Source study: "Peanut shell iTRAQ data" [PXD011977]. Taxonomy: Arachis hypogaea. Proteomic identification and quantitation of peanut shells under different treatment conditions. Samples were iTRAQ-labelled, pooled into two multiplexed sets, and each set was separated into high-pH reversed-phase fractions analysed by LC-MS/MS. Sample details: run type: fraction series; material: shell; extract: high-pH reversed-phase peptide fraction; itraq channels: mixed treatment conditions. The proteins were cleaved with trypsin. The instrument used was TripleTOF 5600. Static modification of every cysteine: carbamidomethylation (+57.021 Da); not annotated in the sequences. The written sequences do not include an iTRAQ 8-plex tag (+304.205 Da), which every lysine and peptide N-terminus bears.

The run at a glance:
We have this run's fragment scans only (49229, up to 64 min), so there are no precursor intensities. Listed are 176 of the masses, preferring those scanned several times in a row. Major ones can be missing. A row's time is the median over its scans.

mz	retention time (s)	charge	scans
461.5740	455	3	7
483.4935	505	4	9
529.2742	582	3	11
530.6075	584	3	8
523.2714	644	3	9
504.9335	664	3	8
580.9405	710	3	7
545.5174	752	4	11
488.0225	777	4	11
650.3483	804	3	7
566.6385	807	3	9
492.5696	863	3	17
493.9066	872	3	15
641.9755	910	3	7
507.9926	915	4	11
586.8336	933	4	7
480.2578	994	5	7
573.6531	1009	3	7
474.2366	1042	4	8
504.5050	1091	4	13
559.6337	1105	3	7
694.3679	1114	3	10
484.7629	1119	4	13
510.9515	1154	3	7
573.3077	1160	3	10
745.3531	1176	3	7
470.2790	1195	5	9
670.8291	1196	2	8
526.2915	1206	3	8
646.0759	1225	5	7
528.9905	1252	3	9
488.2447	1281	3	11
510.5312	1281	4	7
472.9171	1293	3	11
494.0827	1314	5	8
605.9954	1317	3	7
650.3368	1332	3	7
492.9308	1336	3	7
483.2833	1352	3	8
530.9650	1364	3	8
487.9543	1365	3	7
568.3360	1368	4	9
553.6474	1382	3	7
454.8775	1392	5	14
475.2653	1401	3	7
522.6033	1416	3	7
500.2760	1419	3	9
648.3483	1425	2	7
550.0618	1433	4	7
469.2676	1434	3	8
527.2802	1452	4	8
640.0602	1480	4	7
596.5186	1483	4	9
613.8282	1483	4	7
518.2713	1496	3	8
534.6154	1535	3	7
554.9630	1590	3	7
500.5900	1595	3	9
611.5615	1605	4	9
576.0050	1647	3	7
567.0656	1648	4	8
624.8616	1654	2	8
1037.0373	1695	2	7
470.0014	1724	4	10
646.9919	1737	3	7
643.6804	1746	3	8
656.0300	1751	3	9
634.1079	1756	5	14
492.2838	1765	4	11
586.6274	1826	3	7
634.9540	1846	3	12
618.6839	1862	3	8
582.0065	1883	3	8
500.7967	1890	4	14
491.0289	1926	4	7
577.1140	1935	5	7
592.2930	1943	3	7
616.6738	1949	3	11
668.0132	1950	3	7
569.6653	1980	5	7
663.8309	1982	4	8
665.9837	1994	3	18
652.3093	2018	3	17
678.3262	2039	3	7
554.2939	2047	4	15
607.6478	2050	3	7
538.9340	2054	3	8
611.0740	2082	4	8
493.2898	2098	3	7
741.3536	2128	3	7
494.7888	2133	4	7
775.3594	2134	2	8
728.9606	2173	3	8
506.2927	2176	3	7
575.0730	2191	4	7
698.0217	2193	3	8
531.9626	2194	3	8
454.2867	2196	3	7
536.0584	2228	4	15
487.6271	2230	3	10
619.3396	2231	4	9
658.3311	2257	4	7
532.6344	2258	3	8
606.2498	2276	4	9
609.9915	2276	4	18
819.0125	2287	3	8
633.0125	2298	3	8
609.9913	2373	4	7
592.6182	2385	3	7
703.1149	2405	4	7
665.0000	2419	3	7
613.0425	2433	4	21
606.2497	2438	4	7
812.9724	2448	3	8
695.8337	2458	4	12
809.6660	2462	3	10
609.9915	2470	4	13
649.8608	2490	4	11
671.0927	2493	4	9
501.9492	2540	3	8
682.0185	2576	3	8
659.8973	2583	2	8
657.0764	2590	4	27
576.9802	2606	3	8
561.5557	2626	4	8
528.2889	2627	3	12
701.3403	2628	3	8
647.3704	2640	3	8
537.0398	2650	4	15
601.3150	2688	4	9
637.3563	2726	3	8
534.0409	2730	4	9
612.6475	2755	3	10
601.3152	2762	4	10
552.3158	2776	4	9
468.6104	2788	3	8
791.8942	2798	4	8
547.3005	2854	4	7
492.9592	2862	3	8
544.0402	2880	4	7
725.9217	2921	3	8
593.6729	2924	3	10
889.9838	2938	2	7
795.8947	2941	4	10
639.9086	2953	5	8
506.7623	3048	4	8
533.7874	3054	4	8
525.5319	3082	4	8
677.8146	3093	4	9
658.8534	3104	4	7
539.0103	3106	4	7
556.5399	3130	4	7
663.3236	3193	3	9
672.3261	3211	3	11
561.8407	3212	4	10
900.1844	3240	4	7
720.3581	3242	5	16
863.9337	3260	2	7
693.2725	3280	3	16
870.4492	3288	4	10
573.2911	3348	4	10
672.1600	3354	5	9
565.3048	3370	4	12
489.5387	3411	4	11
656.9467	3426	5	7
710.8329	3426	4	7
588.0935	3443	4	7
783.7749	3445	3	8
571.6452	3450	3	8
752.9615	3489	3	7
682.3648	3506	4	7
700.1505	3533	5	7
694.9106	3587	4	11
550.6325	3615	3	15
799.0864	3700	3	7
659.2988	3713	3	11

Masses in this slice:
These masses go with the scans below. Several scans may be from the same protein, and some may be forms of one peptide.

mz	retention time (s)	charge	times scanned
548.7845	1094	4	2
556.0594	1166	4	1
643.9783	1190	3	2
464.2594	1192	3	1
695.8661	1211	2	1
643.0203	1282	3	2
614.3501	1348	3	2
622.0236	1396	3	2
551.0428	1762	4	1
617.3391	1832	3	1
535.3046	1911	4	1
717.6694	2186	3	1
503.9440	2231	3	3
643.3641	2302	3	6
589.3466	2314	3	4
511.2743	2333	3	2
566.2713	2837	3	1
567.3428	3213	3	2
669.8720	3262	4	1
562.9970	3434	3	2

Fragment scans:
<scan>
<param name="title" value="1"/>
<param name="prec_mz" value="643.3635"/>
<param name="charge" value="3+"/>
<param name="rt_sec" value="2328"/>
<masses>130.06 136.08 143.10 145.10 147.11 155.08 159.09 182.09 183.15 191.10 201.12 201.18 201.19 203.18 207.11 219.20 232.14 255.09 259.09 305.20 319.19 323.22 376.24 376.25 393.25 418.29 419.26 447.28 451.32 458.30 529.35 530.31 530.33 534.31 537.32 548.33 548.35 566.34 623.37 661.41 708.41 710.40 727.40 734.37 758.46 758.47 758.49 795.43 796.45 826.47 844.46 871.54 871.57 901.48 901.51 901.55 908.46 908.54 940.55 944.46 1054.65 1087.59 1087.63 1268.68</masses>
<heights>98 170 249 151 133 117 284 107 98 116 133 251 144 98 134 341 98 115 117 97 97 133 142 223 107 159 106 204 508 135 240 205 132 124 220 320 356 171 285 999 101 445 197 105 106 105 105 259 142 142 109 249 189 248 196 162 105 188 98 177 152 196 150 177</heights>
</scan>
Candidates: {"AATLPLLSFSGDK": 0.99}
What each peak is: 451.32 (y1), 566.34 (y2), 623.37 (y3), 710.40 (y4), 376.25 (b1), 447.28 (b2), 548.33 (b3), 661.41 (b4), 758.47 (b5), 871.57 (b6), 530.33 (b3-H2O)

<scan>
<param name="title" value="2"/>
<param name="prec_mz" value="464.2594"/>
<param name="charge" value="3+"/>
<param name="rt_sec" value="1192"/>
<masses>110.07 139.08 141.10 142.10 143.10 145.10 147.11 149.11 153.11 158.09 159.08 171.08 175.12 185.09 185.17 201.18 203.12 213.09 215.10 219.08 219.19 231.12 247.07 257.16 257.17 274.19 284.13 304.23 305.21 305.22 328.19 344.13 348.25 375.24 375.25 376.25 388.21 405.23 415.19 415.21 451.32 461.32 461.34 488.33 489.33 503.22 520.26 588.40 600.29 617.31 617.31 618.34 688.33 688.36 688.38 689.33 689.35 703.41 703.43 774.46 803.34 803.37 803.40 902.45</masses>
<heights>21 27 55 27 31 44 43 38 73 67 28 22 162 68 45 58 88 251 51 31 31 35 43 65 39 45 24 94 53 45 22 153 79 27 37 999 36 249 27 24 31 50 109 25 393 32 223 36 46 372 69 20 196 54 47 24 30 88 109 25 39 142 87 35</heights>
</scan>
Candidates: {"ALVDAPDMVR": 0.99}
What each peak is: 175.12 (y1), 274.19 (y2), 405.23 (y3), 203.12 (y3++), 520.26 (y4), 617.31 (y5), 688.33 (y6), 803.37 (y7), 902.45 (y8), 376.25 (b1), 489.33 (b2), 588.40 (b3), 703.43 (b4), 774.46 (b5), 158.09 (y1-NH3), 257.16 (y2-NH3), 388.21 (y3-NH3), 503.22 (y4-NH3), 600.29 (y5-NH3), 348.25 (a1), 461.34 (a2), 185.09 (PD-CO internal), 213.09 (PD internal), 215.10 (VD internal), 219.08 (DM-CO internal), 231.12 (MV internal), 247.07 (DM internal), 284.13 (DAP internal), 328.19 (LVD internal), 344.13 (PDM internal), 689.33 (y6 M+1)

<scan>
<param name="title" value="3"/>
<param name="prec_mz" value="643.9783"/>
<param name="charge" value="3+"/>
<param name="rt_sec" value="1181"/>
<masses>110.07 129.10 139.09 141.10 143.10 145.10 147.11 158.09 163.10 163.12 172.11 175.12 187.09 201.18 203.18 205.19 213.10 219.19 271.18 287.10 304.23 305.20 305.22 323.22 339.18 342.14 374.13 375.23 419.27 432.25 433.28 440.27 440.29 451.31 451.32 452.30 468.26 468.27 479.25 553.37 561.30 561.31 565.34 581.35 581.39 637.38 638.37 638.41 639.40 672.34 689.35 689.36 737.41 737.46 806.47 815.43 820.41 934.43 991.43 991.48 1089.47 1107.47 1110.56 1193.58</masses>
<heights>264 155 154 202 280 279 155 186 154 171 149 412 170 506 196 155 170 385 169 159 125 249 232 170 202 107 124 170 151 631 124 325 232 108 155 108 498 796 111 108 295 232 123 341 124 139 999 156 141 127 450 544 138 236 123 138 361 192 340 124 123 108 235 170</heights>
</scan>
Candidates: {"YLGVSN(+0.98)GNMQEGSLR": 0.90}
What each peak is: 175.12 (y1), 375.23 (y3), 432.25 (y4), 561.30 (y5), 689.36 (y6), 820.41 (y7), 934.43 (y8), 991.48 (y9), 468.27 (b1), 581.35 (b2), 638.37 (b3), 737.46 (b4), 1110.56 (b8), 158.09 (y1-NH3), 271.18 (y2-NH3), 672.34 (y6-NH3), 1089.47 (y10-NH3), 806.47 (b5-H2O), 440.29 (a1), 553.37 (a2), 287.10 (N(+0.98)GN internal), 374.13 (SN(+0.98)GN internal)

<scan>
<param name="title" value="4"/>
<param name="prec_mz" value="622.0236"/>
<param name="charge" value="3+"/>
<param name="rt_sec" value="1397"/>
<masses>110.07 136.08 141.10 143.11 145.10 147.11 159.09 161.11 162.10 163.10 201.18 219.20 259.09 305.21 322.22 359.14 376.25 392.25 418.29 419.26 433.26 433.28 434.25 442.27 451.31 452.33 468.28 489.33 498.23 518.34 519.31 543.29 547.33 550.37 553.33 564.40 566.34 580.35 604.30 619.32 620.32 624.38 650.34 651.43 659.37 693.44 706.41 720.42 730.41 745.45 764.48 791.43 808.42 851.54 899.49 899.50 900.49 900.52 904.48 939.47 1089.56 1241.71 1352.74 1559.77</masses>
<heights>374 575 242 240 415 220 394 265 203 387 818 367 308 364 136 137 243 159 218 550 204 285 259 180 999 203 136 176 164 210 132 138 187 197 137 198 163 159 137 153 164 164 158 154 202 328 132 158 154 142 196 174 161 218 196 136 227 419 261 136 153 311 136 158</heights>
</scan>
Candidates: {"QPEALGISAELK": 0.99}
What each peak is: 451.31 (y1), 564.40 (y2), 693.44 (y3), 764.48 (y4), 851.54 (y5), 433.28 (b1), 659.37 (b3), 730.41 (b4), 900.52 (b6), 305.21 (cleaved tag)

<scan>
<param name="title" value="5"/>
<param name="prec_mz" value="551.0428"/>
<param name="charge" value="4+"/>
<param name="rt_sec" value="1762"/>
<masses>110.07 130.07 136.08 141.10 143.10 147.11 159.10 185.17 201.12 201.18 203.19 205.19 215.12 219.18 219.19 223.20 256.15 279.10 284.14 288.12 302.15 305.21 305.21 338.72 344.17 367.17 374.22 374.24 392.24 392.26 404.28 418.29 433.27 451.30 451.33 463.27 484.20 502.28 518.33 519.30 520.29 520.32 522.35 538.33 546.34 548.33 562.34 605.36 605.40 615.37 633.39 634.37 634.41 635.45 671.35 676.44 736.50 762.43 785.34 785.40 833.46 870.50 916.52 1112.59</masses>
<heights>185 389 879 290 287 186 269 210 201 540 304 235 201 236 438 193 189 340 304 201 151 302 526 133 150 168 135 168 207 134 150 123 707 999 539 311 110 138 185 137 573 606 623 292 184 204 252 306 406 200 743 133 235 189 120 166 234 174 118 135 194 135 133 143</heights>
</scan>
Candidates: {"QISEAYDVLSDPQK": 0.99}
What each peak is: 451.30 (y1), 676.44 (y3), 338.72 (y3++), 433.27 (b1), 546.34 (b2), 633.39 (b3), 762.43 (b4), 833.46 (b5), 562.34 (y2-NH3), 615.37 (b3-H2O), 605.40 (a3), 288.12 (SEA internal), 136.08 (imm Y), 305.21 (cleaved tag)

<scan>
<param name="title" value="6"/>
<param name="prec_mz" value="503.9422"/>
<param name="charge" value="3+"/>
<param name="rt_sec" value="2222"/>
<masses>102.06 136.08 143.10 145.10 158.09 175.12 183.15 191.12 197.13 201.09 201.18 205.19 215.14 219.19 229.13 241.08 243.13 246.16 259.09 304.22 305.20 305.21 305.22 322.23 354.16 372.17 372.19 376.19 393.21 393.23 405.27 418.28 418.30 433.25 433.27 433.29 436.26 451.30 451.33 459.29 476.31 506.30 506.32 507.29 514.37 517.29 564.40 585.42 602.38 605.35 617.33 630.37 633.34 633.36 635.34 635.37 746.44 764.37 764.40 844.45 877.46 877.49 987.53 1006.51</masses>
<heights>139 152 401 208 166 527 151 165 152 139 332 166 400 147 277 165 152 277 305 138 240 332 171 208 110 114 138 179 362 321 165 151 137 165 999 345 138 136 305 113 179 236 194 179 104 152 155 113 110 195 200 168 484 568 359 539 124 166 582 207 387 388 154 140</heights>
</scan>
Candidates: {"QAELEEIFAR": 0.99}
What each peak is: 175.12 (y1), 246.16 (y2), 393.23 (y3), 506.30 (y4), 635.34 (y5), 764.40 (y6), 877.49 (y7), 1006.51 (y8), 433.27 (b1), 633.36 (b3), 746.44 (b4), 158.09 (y1-NH3), 229.13 (y2-NH3), 376.19 (y3-NH3), 617.33 (y5-H2O), 987.53 (b6-NH3), 405.27 (a1), 476.31 (a2), 605.35 (a3), 354.16 (ELE-H2O internal), 372.17 (ELE internal), 102.06 (imm E)

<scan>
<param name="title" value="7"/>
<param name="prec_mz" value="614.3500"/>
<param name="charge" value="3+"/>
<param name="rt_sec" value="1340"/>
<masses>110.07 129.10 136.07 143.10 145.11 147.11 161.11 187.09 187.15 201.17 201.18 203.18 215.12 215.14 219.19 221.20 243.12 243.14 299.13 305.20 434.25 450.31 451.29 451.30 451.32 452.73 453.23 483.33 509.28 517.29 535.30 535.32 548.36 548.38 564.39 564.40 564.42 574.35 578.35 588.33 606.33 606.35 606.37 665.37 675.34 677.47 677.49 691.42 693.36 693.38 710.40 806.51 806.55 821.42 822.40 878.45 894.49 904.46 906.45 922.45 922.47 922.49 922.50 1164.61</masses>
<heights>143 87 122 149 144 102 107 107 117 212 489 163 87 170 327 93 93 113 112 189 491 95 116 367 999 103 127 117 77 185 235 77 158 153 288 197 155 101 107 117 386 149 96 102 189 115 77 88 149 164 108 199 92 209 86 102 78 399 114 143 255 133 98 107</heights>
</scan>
Candidates: {"ETASQTIELIK": 0.99}
What each peak is: 451.32 (y1), 564.40 (y2), 677.49 (y3), 806.51 (y4), 434.25 (b1), 535.30 (b2), 606.35 (b3), 693.38 (b4), 821.42 (b5), 922.47 (b6), 1164.61 (b8), 451.30 (y5-H2O++), 517.29 (b2-H2O), 588.33 (b3-H2O), 675.34 (b4-H2O), 904.46 (b6-H2O), 578.35 (a3), 665.37 (a4), 894.49 (a6), 187.15 (TI-CO internal), 215.14 (TI internal), 243.14 (IE internal)

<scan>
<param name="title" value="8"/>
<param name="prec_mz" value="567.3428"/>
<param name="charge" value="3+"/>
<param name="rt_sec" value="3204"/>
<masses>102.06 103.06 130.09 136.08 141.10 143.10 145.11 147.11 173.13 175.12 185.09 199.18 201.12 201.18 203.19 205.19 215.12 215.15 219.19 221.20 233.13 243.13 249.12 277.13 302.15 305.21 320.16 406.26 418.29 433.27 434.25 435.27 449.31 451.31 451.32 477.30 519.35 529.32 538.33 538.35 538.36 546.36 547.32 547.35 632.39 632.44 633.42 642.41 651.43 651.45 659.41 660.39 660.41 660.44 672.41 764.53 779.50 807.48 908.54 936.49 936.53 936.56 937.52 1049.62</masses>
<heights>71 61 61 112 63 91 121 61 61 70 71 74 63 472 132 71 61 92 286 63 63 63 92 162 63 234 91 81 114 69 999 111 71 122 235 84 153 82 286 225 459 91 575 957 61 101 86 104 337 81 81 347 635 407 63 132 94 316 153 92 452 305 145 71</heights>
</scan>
Candidates: {"EILFELLSK": 0.99}
What each peak is: 451.32 (y1), 538.35 (y2), 651.43 (y3), 764.53 (y4), 434.25 (b1), 547.35 (b2), 660.41 (b3), 807.48 (b4), 936.53 (b5), 1049.62 (b6), 633.42 (y3-H2O), 529.32 (b2-H2O), 642.41 (b3-H2O), 406.26 (a1), 519.35 (a2), 632.44 (a3), 779.50 (a4), 908.54 (a5), 173.13 (LS-CO internal), 201.12 (LS internal), 243.13 (EL internal), 102.06 (imm E), 305.21 (cleaved tag), 937.52 (b5 M+1)

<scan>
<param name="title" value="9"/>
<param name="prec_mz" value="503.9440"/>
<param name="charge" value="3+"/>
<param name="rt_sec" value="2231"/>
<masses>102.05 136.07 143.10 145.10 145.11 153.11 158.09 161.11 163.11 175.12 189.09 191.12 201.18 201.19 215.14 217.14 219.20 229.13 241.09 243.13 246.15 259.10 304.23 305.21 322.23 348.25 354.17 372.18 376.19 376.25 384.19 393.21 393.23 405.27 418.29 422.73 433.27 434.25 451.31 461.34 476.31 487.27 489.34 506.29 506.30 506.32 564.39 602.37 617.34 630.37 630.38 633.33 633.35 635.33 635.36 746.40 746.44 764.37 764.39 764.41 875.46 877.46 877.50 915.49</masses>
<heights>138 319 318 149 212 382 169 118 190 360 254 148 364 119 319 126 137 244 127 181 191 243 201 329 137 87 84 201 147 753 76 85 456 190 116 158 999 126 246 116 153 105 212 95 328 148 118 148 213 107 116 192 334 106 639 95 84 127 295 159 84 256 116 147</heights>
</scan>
Same precursor as scan 6 and at about the same time. Recurring here: scan 6's b3, b4, y1, y2, y3, y4, y5 and y6.
Candidates: {"QAELEEIFAR": 0.99}
What each peak is: 175.12 (y1), 246.15 (y2), 393.23 (y3), 506.30 (y4), 635.36 (y5), 764.39 (y6), 877.46 (y7), 433.27 (b1), 633.35 (b3), 746.44 (b4), 875.46 (b5), 158.09 (y1-NH3), 229.13 (y2-NH3), 376.19 (y3-NH3), 617.34 (y5-H2O), 746.40 (y6-H2O), 487.27 (b2-NH3), 405.27 (a1), 476.31 (a2), 372.18 (ELE internal), 102.05 (imm E), 305.21 (cleaved tag)

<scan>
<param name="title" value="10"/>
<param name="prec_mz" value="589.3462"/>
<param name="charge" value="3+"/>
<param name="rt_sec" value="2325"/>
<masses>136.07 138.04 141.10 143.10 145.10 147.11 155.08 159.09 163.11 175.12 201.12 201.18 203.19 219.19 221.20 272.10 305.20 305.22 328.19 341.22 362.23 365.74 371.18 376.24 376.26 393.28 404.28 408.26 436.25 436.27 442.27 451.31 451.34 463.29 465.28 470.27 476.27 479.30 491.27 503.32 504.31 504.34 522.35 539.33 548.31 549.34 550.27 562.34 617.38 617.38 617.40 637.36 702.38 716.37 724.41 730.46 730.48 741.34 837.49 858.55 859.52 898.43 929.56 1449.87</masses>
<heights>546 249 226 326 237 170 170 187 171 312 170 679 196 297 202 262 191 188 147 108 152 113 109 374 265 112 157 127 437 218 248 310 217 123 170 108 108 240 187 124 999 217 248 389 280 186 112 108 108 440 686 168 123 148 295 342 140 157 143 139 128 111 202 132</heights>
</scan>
Candidates: {"AQLLQALSDAK": 0.99}
What each peak is: 451.31 (y1), 522.35 (y2), 637.36 (y3), 724.41 (y4), 837.49 (y5), 376.24 (b1), 504.31 (b2), 617.38 (b3), 730.48 (b4), 858.55 (b5), 929.56 (b6), 504.34 (y2-H2O)

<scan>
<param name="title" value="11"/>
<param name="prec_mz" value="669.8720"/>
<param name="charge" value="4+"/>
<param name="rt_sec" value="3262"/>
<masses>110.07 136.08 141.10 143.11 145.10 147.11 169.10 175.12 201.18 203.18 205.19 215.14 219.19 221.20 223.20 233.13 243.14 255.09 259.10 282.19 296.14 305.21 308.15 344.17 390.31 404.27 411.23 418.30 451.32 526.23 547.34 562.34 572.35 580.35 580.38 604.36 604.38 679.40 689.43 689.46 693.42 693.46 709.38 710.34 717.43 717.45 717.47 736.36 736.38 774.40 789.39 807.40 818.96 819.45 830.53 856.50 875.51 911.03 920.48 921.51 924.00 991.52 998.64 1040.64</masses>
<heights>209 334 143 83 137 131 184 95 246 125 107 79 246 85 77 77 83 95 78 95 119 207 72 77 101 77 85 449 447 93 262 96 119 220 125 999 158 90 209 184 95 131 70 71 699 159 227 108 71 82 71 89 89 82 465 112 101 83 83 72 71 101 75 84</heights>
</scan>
Candidates: {"LEGIIPALETSHALAYLEK": 0.99}
What each peak is: 451.32 (y1), 580.35 (y2), 693.46 (y3), 856.50 (y4), 1040.64 (y6), 924.00 (y14++), 418.30 (b1), 547.34 (b2), 604.36 (b3), 717.45 (b4), 830.53 (b5), 998.64 (b7), 818.96 (b13++), 875.51 (b14++), 911.03 (b15++), 562.34 (y2-H2O), 774.40 (y11-H2O++), 390.31 (a1), 141.10 (PA-CO internal), 169.10 (PA internal), 215.14 (LE-CO internal), 243.14 (LE internal), 296.14 (SHA internal), 411.23 (PALE internal), 110.07 (imm H), 136.08 (imm Y), 305.21 (cleaved tag), 819.45 (b13++ M+1)

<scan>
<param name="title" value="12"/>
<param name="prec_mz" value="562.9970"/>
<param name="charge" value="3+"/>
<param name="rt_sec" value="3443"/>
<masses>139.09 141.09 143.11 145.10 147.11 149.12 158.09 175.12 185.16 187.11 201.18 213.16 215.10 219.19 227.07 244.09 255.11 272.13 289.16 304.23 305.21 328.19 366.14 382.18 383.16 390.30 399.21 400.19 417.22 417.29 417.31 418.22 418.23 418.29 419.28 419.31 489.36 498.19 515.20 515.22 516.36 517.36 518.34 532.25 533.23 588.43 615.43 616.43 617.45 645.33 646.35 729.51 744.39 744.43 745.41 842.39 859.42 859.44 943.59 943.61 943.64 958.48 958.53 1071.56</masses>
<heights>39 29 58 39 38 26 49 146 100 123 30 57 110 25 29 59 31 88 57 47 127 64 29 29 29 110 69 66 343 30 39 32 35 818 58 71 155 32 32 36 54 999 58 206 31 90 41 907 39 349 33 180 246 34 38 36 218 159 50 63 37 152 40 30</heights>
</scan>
Candidates: {"LVVIVDVIDQNR": 0.99}
What each peak is: 175.12 (y1), 289.16 (y2), 417.22 (y3), 532.25 (y4), 645.33 (y5), 744.39 (y6), 859.42 (y7), 958.48 (y8), 1071.56 (y9), 418.29 (b1), 517.36 (b2), 616.43 (b3), 729.51 (b4), 943.61 (b6), 158.09 (y1-NH3), 272.13 (y2-NH3), 399.21 (y3-H2O), 400.19 (y3-NH3), 515.22 (y4-NH3), 842.39 (y7-NH3), 390.30 (a1), 489.36 (a2), 588.43 (a3), 185.16 (VI-CO internal), 187.11 (VD-CO internal), 213.16 (VI internal), 215.10 (VD internal), 244.09 (DQ internal), 328.19 (IVD internal), 305.21 (cleaved tag), 418.22 (y3 M+1)

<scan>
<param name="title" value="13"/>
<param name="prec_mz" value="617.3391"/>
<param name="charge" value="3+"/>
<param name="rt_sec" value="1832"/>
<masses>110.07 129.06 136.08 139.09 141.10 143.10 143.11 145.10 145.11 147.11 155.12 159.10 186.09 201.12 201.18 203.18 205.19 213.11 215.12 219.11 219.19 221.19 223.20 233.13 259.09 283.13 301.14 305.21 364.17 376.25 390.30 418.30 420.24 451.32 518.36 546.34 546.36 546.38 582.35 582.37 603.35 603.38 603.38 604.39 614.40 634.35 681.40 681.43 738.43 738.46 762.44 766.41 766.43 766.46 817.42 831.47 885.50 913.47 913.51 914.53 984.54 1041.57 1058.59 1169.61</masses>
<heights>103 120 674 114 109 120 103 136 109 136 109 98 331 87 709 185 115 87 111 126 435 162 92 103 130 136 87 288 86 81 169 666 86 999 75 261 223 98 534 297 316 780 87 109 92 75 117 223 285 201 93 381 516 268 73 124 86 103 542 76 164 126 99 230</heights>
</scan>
Candidates: {"LQGYFAGQVMK": 0.99}
What each peak is: 451.32 (y1), 582.37 (y2), 681.43 (y3), 418.30 (b1), 546.36 (b2), 603.38 (b3), 766.43 (b4), 913.51 (b5), 984.54 (b6), 1041.57 (b7), 1169.61 (b8), 390.30 (a1), 518.36 (a2), 738.46 (a4), 129.06 (AG internal), 186.09 (QG internal), 219.11 (FA internal), 136.08 (imm Y), 305.21 (cleaved tag), 604.39 (b3 M+1)

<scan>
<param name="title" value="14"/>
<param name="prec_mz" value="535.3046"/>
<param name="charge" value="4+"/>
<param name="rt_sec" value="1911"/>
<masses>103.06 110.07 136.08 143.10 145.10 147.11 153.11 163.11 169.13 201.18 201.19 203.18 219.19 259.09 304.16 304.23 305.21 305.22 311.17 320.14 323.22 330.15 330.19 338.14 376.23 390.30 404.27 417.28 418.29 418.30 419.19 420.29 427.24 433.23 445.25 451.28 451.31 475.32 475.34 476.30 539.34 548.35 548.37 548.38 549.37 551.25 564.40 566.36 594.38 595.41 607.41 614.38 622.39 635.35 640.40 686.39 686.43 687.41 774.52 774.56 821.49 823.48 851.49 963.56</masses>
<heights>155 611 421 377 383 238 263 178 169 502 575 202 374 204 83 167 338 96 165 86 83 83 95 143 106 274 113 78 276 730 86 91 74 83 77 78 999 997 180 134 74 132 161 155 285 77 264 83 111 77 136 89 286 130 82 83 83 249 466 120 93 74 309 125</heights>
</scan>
Candidates: {"IGFFNNETHPLLK": 0.99}
What each peak is: 451.31 (y1), 564.40 (y2), 774.52 (y4), 418.30 (b1), 475.32 (b2), 622.39 (b3), 823.48 (y11-H2O++), 390.30 (a1), 594.38 (a3), 110.07 (imm H), 305.21 (cleaved tag)

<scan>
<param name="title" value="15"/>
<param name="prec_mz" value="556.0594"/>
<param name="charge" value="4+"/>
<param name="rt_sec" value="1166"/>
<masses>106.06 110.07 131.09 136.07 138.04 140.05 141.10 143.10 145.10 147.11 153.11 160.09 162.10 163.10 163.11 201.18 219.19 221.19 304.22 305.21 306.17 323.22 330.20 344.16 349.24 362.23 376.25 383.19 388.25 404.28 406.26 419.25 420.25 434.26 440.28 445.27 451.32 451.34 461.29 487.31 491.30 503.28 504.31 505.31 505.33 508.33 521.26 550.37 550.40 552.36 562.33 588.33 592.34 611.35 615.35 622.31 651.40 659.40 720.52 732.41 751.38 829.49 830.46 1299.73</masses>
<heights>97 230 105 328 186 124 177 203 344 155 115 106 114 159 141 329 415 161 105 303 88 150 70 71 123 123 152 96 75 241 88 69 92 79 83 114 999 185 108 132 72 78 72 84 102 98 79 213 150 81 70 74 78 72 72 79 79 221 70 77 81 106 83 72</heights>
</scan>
Candidates: {"VTPGLGVGGSDQEGIVK": 0.90}
What each peak is: 451.32 (y1), 550.37 (y2), 404.28 (b1), 505.33 (b2), 659.40 (b4), 829.49 (b6), 487.31 (b2-H2O), 305.21 (cleaved tag)

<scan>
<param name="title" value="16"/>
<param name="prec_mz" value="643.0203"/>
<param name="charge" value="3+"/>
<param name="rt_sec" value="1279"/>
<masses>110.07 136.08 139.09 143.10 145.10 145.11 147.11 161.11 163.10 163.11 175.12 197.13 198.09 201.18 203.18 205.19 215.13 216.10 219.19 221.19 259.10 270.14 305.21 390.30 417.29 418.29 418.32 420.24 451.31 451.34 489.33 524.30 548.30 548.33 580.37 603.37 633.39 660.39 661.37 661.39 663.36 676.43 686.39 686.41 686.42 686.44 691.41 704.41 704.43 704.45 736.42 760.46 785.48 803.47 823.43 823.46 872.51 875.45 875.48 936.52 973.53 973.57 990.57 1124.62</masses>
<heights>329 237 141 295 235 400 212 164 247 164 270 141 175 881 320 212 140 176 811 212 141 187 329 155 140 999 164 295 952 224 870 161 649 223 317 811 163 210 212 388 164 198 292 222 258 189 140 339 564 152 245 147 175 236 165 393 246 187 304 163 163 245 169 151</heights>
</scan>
Candidates: {"LANTVSTLNEEK": 0.99}
What each peak is: 451.31 (y1), 580.37 (y2), 823.43 (y4), 936.52 (y5), 1124.62 (y7), 418.29 (b1), 489.33 (b2), 603.37 (b3), 704.43 (b4), 803.47 (b5), 691.41 (y3-H2O), 686.41 (b4-H2O), 785.48 (b5-H2O), 872.51 (b6-H2O), 973.57 (b7-H2O), 390.30 (a1), 676.43 (a4), 305.21 (cleaved tag)

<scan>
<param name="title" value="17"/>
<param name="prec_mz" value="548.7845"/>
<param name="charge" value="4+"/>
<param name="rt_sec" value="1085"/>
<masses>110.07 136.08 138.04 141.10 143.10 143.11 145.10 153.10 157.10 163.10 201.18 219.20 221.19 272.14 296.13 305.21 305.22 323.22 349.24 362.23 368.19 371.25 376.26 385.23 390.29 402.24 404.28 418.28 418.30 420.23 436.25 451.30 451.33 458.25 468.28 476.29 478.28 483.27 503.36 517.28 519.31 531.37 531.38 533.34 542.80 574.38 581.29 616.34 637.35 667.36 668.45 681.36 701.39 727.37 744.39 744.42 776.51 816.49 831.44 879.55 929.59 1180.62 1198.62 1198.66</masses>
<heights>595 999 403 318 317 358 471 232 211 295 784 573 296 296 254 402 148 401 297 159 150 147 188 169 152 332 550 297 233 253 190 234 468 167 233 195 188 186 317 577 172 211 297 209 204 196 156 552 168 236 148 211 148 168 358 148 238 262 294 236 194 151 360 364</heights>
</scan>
Candidates: {"LLHTEGENYSQVDLNR": 0.99}
What each peak is: 402.24 (y3), 517.28 (y4), 616.34 (y5), 744.39 (y6), 831.44 (y7), 418.30 (b1), 531.38 (b2), 668.45 (b3), 478.28 (b6++), 542.80 (b7++), 1198.62 (b8), 681.36 (b9++), 272.14 (y2-NH3), 385.23 (y3-NH3), 727.37 (y6-NH3), 376.26 (b4-H2O++), 1180.62 (b8-H2O), 390.29 (a1), 110.07 (imm H), 136.08 (imm Y), 305.21 (cleaved tag)

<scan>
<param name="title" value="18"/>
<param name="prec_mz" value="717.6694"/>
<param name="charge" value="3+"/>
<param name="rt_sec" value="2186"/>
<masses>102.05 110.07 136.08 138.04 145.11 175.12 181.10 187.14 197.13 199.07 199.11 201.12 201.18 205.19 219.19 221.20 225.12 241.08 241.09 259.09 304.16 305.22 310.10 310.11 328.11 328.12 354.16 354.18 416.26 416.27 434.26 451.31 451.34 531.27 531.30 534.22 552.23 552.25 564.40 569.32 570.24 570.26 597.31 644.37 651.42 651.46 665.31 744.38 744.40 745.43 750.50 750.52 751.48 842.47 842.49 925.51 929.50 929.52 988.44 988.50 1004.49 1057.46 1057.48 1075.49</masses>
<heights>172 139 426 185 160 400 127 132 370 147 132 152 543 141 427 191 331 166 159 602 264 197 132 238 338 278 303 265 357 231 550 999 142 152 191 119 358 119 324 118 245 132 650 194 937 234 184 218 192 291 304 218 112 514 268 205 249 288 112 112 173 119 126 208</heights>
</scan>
Candidates: {"EYFEDSFSPTIDAAVR": 0.99}
What each peak is: 175.12 (y1), 416.26 (y4), 531.30 (y5), 644.37 (y6), 745.43 (y7), 842.47 (y8), 929.50 (y9), 434.26 (b1), 597.31 (b2), 744.38 (b3), 988.44 (b5), 1075.49 (b6), 1057.48 (b6-H2O), 569.32 (a2), 102.05 (imm E), 136.08 (imm Y)

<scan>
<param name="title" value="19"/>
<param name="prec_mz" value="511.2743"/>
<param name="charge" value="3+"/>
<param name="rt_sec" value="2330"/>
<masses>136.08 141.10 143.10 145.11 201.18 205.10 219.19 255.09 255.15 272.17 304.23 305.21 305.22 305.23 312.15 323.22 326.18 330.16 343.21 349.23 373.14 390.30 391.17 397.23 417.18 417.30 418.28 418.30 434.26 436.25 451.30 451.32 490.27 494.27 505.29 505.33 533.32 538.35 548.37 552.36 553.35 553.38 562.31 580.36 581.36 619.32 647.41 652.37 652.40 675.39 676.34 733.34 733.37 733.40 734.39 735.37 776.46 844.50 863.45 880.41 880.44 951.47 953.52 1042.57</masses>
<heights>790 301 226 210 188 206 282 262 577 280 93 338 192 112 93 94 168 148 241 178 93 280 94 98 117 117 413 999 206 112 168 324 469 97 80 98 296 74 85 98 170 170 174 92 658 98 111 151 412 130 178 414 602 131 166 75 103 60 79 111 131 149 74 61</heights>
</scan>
Candidates: {"LYAFGGEFAPR": 0.99}
What each peak is: 272.17 (y2), 343.21 (y3), 490.27 (y4), 619.32 (y5), 676.34 (y6), 733.37 (y7), 880.44 (y8), 951.47 (y9), 418.30 (b1), 581.36 (b2), 652.40 (b3), 1042.57 (b7), 255.15 (y2-NH3), 326.18 (y3-NH3), 330.16 (y6-NH3++), 390.30 (a1), 553.35 (a2), 505.29 (parent-H2O+++), 205.10 (FG internal), 136.08 (imm Y), 305.22 (cleaved tag)

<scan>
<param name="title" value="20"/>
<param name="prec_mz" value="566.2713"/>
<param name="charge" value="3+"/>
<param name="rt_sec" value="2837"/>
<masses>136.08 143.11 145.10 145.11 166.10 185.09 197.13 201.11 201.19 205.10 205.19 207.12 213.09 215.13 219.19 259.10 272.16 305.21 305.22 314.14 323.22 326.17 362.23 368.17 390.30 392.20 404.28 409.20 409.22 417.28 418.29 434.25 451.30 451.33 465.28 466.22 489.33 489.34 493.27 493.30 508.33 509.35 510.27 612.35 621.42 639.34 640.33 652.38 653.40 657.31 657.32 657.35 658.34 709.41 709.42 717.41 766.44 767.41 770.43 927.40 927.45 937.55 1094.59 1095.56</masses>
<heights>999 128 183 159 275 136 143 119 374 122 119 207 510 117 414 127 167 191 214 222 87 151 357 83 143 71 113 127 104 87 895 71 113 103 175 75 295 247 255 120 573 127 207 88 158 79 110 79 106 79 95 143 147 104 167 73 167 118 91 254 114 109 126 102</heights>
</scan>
Candidates: {"GMFGDDIFTSFR": 0.99}
What each peak is: 409.22 (y3), 510.27 (y4), 657.35 (y5), 770.43 (y6), 362.23 (b1), 493.27 (b2), 640.33 (b3), 927.40 (b6), 392.20 (y3-NH3), 639.34 (y5-H2O), 465.28 (a2), 612.35 (a3), 305.21 (cleaved tag)

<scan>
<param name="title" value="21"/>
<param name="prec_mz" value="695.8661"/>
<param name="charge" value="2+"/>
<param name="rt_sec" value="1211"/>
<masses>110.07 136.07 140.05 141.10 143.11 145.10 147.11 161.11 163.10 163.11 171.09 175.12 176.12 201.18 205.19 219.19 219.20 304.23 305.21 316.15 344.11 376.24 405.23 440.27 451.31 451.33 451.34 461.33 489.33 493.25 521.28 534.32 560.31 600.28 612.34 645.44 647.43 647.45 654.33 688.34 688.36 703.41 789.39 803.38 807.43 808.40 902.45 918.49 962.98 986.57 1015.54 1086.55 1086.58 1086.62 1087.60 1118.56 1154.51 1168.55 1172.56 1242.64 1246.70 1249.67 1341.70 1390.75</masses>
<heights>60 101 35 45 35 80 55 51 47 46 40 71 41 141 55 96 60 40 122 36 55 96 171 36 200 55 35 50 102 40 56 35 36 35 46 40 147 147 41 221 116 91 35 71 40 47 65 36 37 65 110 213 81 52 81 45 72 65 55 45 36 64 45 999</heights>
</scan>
The same neutral mass as scan 2, at another charge and at about the same time. The peaks in common include scan 2's b1, b2, y1, y3, y6, y7 and y8.
Candidates: {"ALVDAPDMVR": 0.99}
What each peak is: 175.12 (y1), 405.23 (y3), 688.34 (y6), 803.38 (y7), 902.45 (y8), 1015.54 (y9), 376.24 (b1), 489.33 (b2), 703.41 (b4), 986.57 (b7), 600.28 (y5-NH3), 461.33 (a2), 1390.75 (parent), 305.21 (cleaved tag)

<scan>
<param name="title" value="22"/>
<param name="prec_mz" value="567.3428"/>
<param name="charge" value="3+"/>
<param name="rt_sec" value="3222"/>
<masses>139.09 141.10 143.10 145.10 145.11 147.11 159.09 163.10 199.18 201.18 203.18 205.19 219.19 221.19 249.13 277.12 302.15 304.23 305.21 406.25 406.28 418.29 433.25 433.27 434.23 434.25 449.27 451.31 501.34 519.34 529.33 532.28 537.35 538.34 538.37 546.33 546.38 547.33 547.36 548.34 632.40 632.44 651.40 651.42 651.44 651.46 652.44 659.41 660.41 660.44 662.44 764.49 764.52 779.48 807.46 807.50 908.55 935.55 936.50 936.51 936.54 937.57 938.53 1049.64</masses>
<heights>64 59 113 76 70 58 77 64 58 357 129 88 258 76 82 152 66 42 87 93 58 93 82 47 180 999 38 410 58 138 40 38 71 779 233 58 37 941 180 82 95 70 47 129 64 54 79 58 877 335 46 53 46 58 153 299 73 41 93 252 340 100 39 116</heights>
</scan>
Same precursor as scan 8 and at about the same time. The peaks in common include scan 8's b3, b4, b5, b6, y1, y2, y3 and y4.
Candidates: {"EILFELLSK": 0.99}
What each peak is: 451.31 (y1), 538.34 (y2), 651.44 (y3), 764.52 (y4), 434.25 (b1), 547.33 (b2), 660.41 (b3), 807.50 (b4), 936.54 (b5), 1049.64 (b6), 529.33 (b2-H2O), 406.25 (a1), 519.34 (a2), 632.44 (a3), 908.55 (a5), 249.13 (FE-CO internal), 277.12 (FE internal), 305.21 (cleaved tag)

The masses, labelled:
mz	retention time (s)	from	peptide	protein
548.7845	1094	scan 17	LLHTEGENYSQVDLNR	GATB
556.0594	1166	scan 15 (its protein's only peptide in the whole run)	VTPGLGVGGSDQEGIVK	RRM domain-containing protein (A0A444ZRV8) (rests on one peptide)
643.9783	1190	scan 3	YLGVSN(+0.98)GNMQEGSLR	GATB
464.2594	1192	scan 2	ALVDAPDMVR	Large ribosomal subunit protein eL14 domain-containing protein (A0A444YH83)
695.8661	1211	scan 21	ALVDAPDMVR	Large ribosomal subunit protein eL14 domain-containing protein (A0A444YH83)
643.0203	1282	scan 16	LANTVSTLNEEK	a variant or close relative of 65-kDa microtubule-associated protein (A0A444YF82)
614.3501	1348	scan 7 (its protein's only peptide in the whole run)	ETASQTIELIK	tRNA-5-taurinomethyluridine 2-sulfurtransferase (A0A445EHG4) (rests on one peptide)
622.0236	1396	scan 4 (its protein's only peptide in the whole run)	QPEALGISAELK	2Fe-2S ferredoxin-type domain-containing protein (A0A445DH43) (rests on one peptide)
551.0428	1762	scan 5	QISEAYDVLSDPQK	J domain-containing protein (A0A445EB96)
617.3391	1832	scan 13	LQGYFAGQVMK	GATB
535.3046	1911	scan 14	IGFFNNETHPLLK	Uncharacterized protein (A0A445EPD7)
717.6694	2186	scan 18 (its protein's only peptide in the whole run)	EYFEDSFSPTIDAAVR	K Homology domain-containing protein (A0A444ZQ39) (rests on one peptide)
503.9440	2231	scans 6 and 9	QAELEEIFAR	65-kDa microtubule-associated protein (A0A444YF82)
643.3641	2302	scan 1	AATLPLLSFSGDK	Large ribosomal subunit protein uL4c (A0A444XDM9)
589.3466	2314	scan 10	AQLLQALSDAK	65-kDa microtubule-associated protein (A0A444YF82)
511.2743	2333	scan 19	LYAFGGEFAPR	Nitrile-specifier protein (A0A444ZBG5)
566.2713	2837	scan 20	GMFGDDIFTSFR	J domain-containing protein (A0A445EB96)
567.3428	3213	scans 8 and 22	EILFELLSK	GATB
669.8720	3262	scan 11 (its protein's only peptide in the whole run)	LEGIIPALETSHALAYLEK	Tryptophan synthase (A0A445ALZ9) (rests on one peptide)
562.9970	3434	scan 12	LVVIVDVIDQNR	Large ribosomal subunit protein eL14 domain-containing protein (A0A444YH83)

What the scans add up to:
- Scans 2, 12 and 21: 2 peptides of Large ribosomal subunit protein eL14 domain-containing protein (Ahy_B06g080168, A0A444YH83). These scans cover residues 90-111 of its 199 residues.
- Scans 3, 8, 13, 17 and 22: 4 peptides of Glutamyl-tRNA(Gln) amidotransferase subunit B, chloroplastic/mitochondrial (GATB, A0A445DNI1). These scans cover residues 197-212, 245-259, 458-466 and 513-523 of its 546 residues.
- Scans 5 and 20: 2 peptides of J domain-containing protein (Ahy_A02g006731, A0A445EB96). These scans cover residues 49-62 and 135-146 of its 339 residues.
- Scans 6, 9, 10 and 16: 3 peptides of 65-kDa microtubule-associated protein (Ahy_B07g088720, A0A444YF82) or of its close relatives.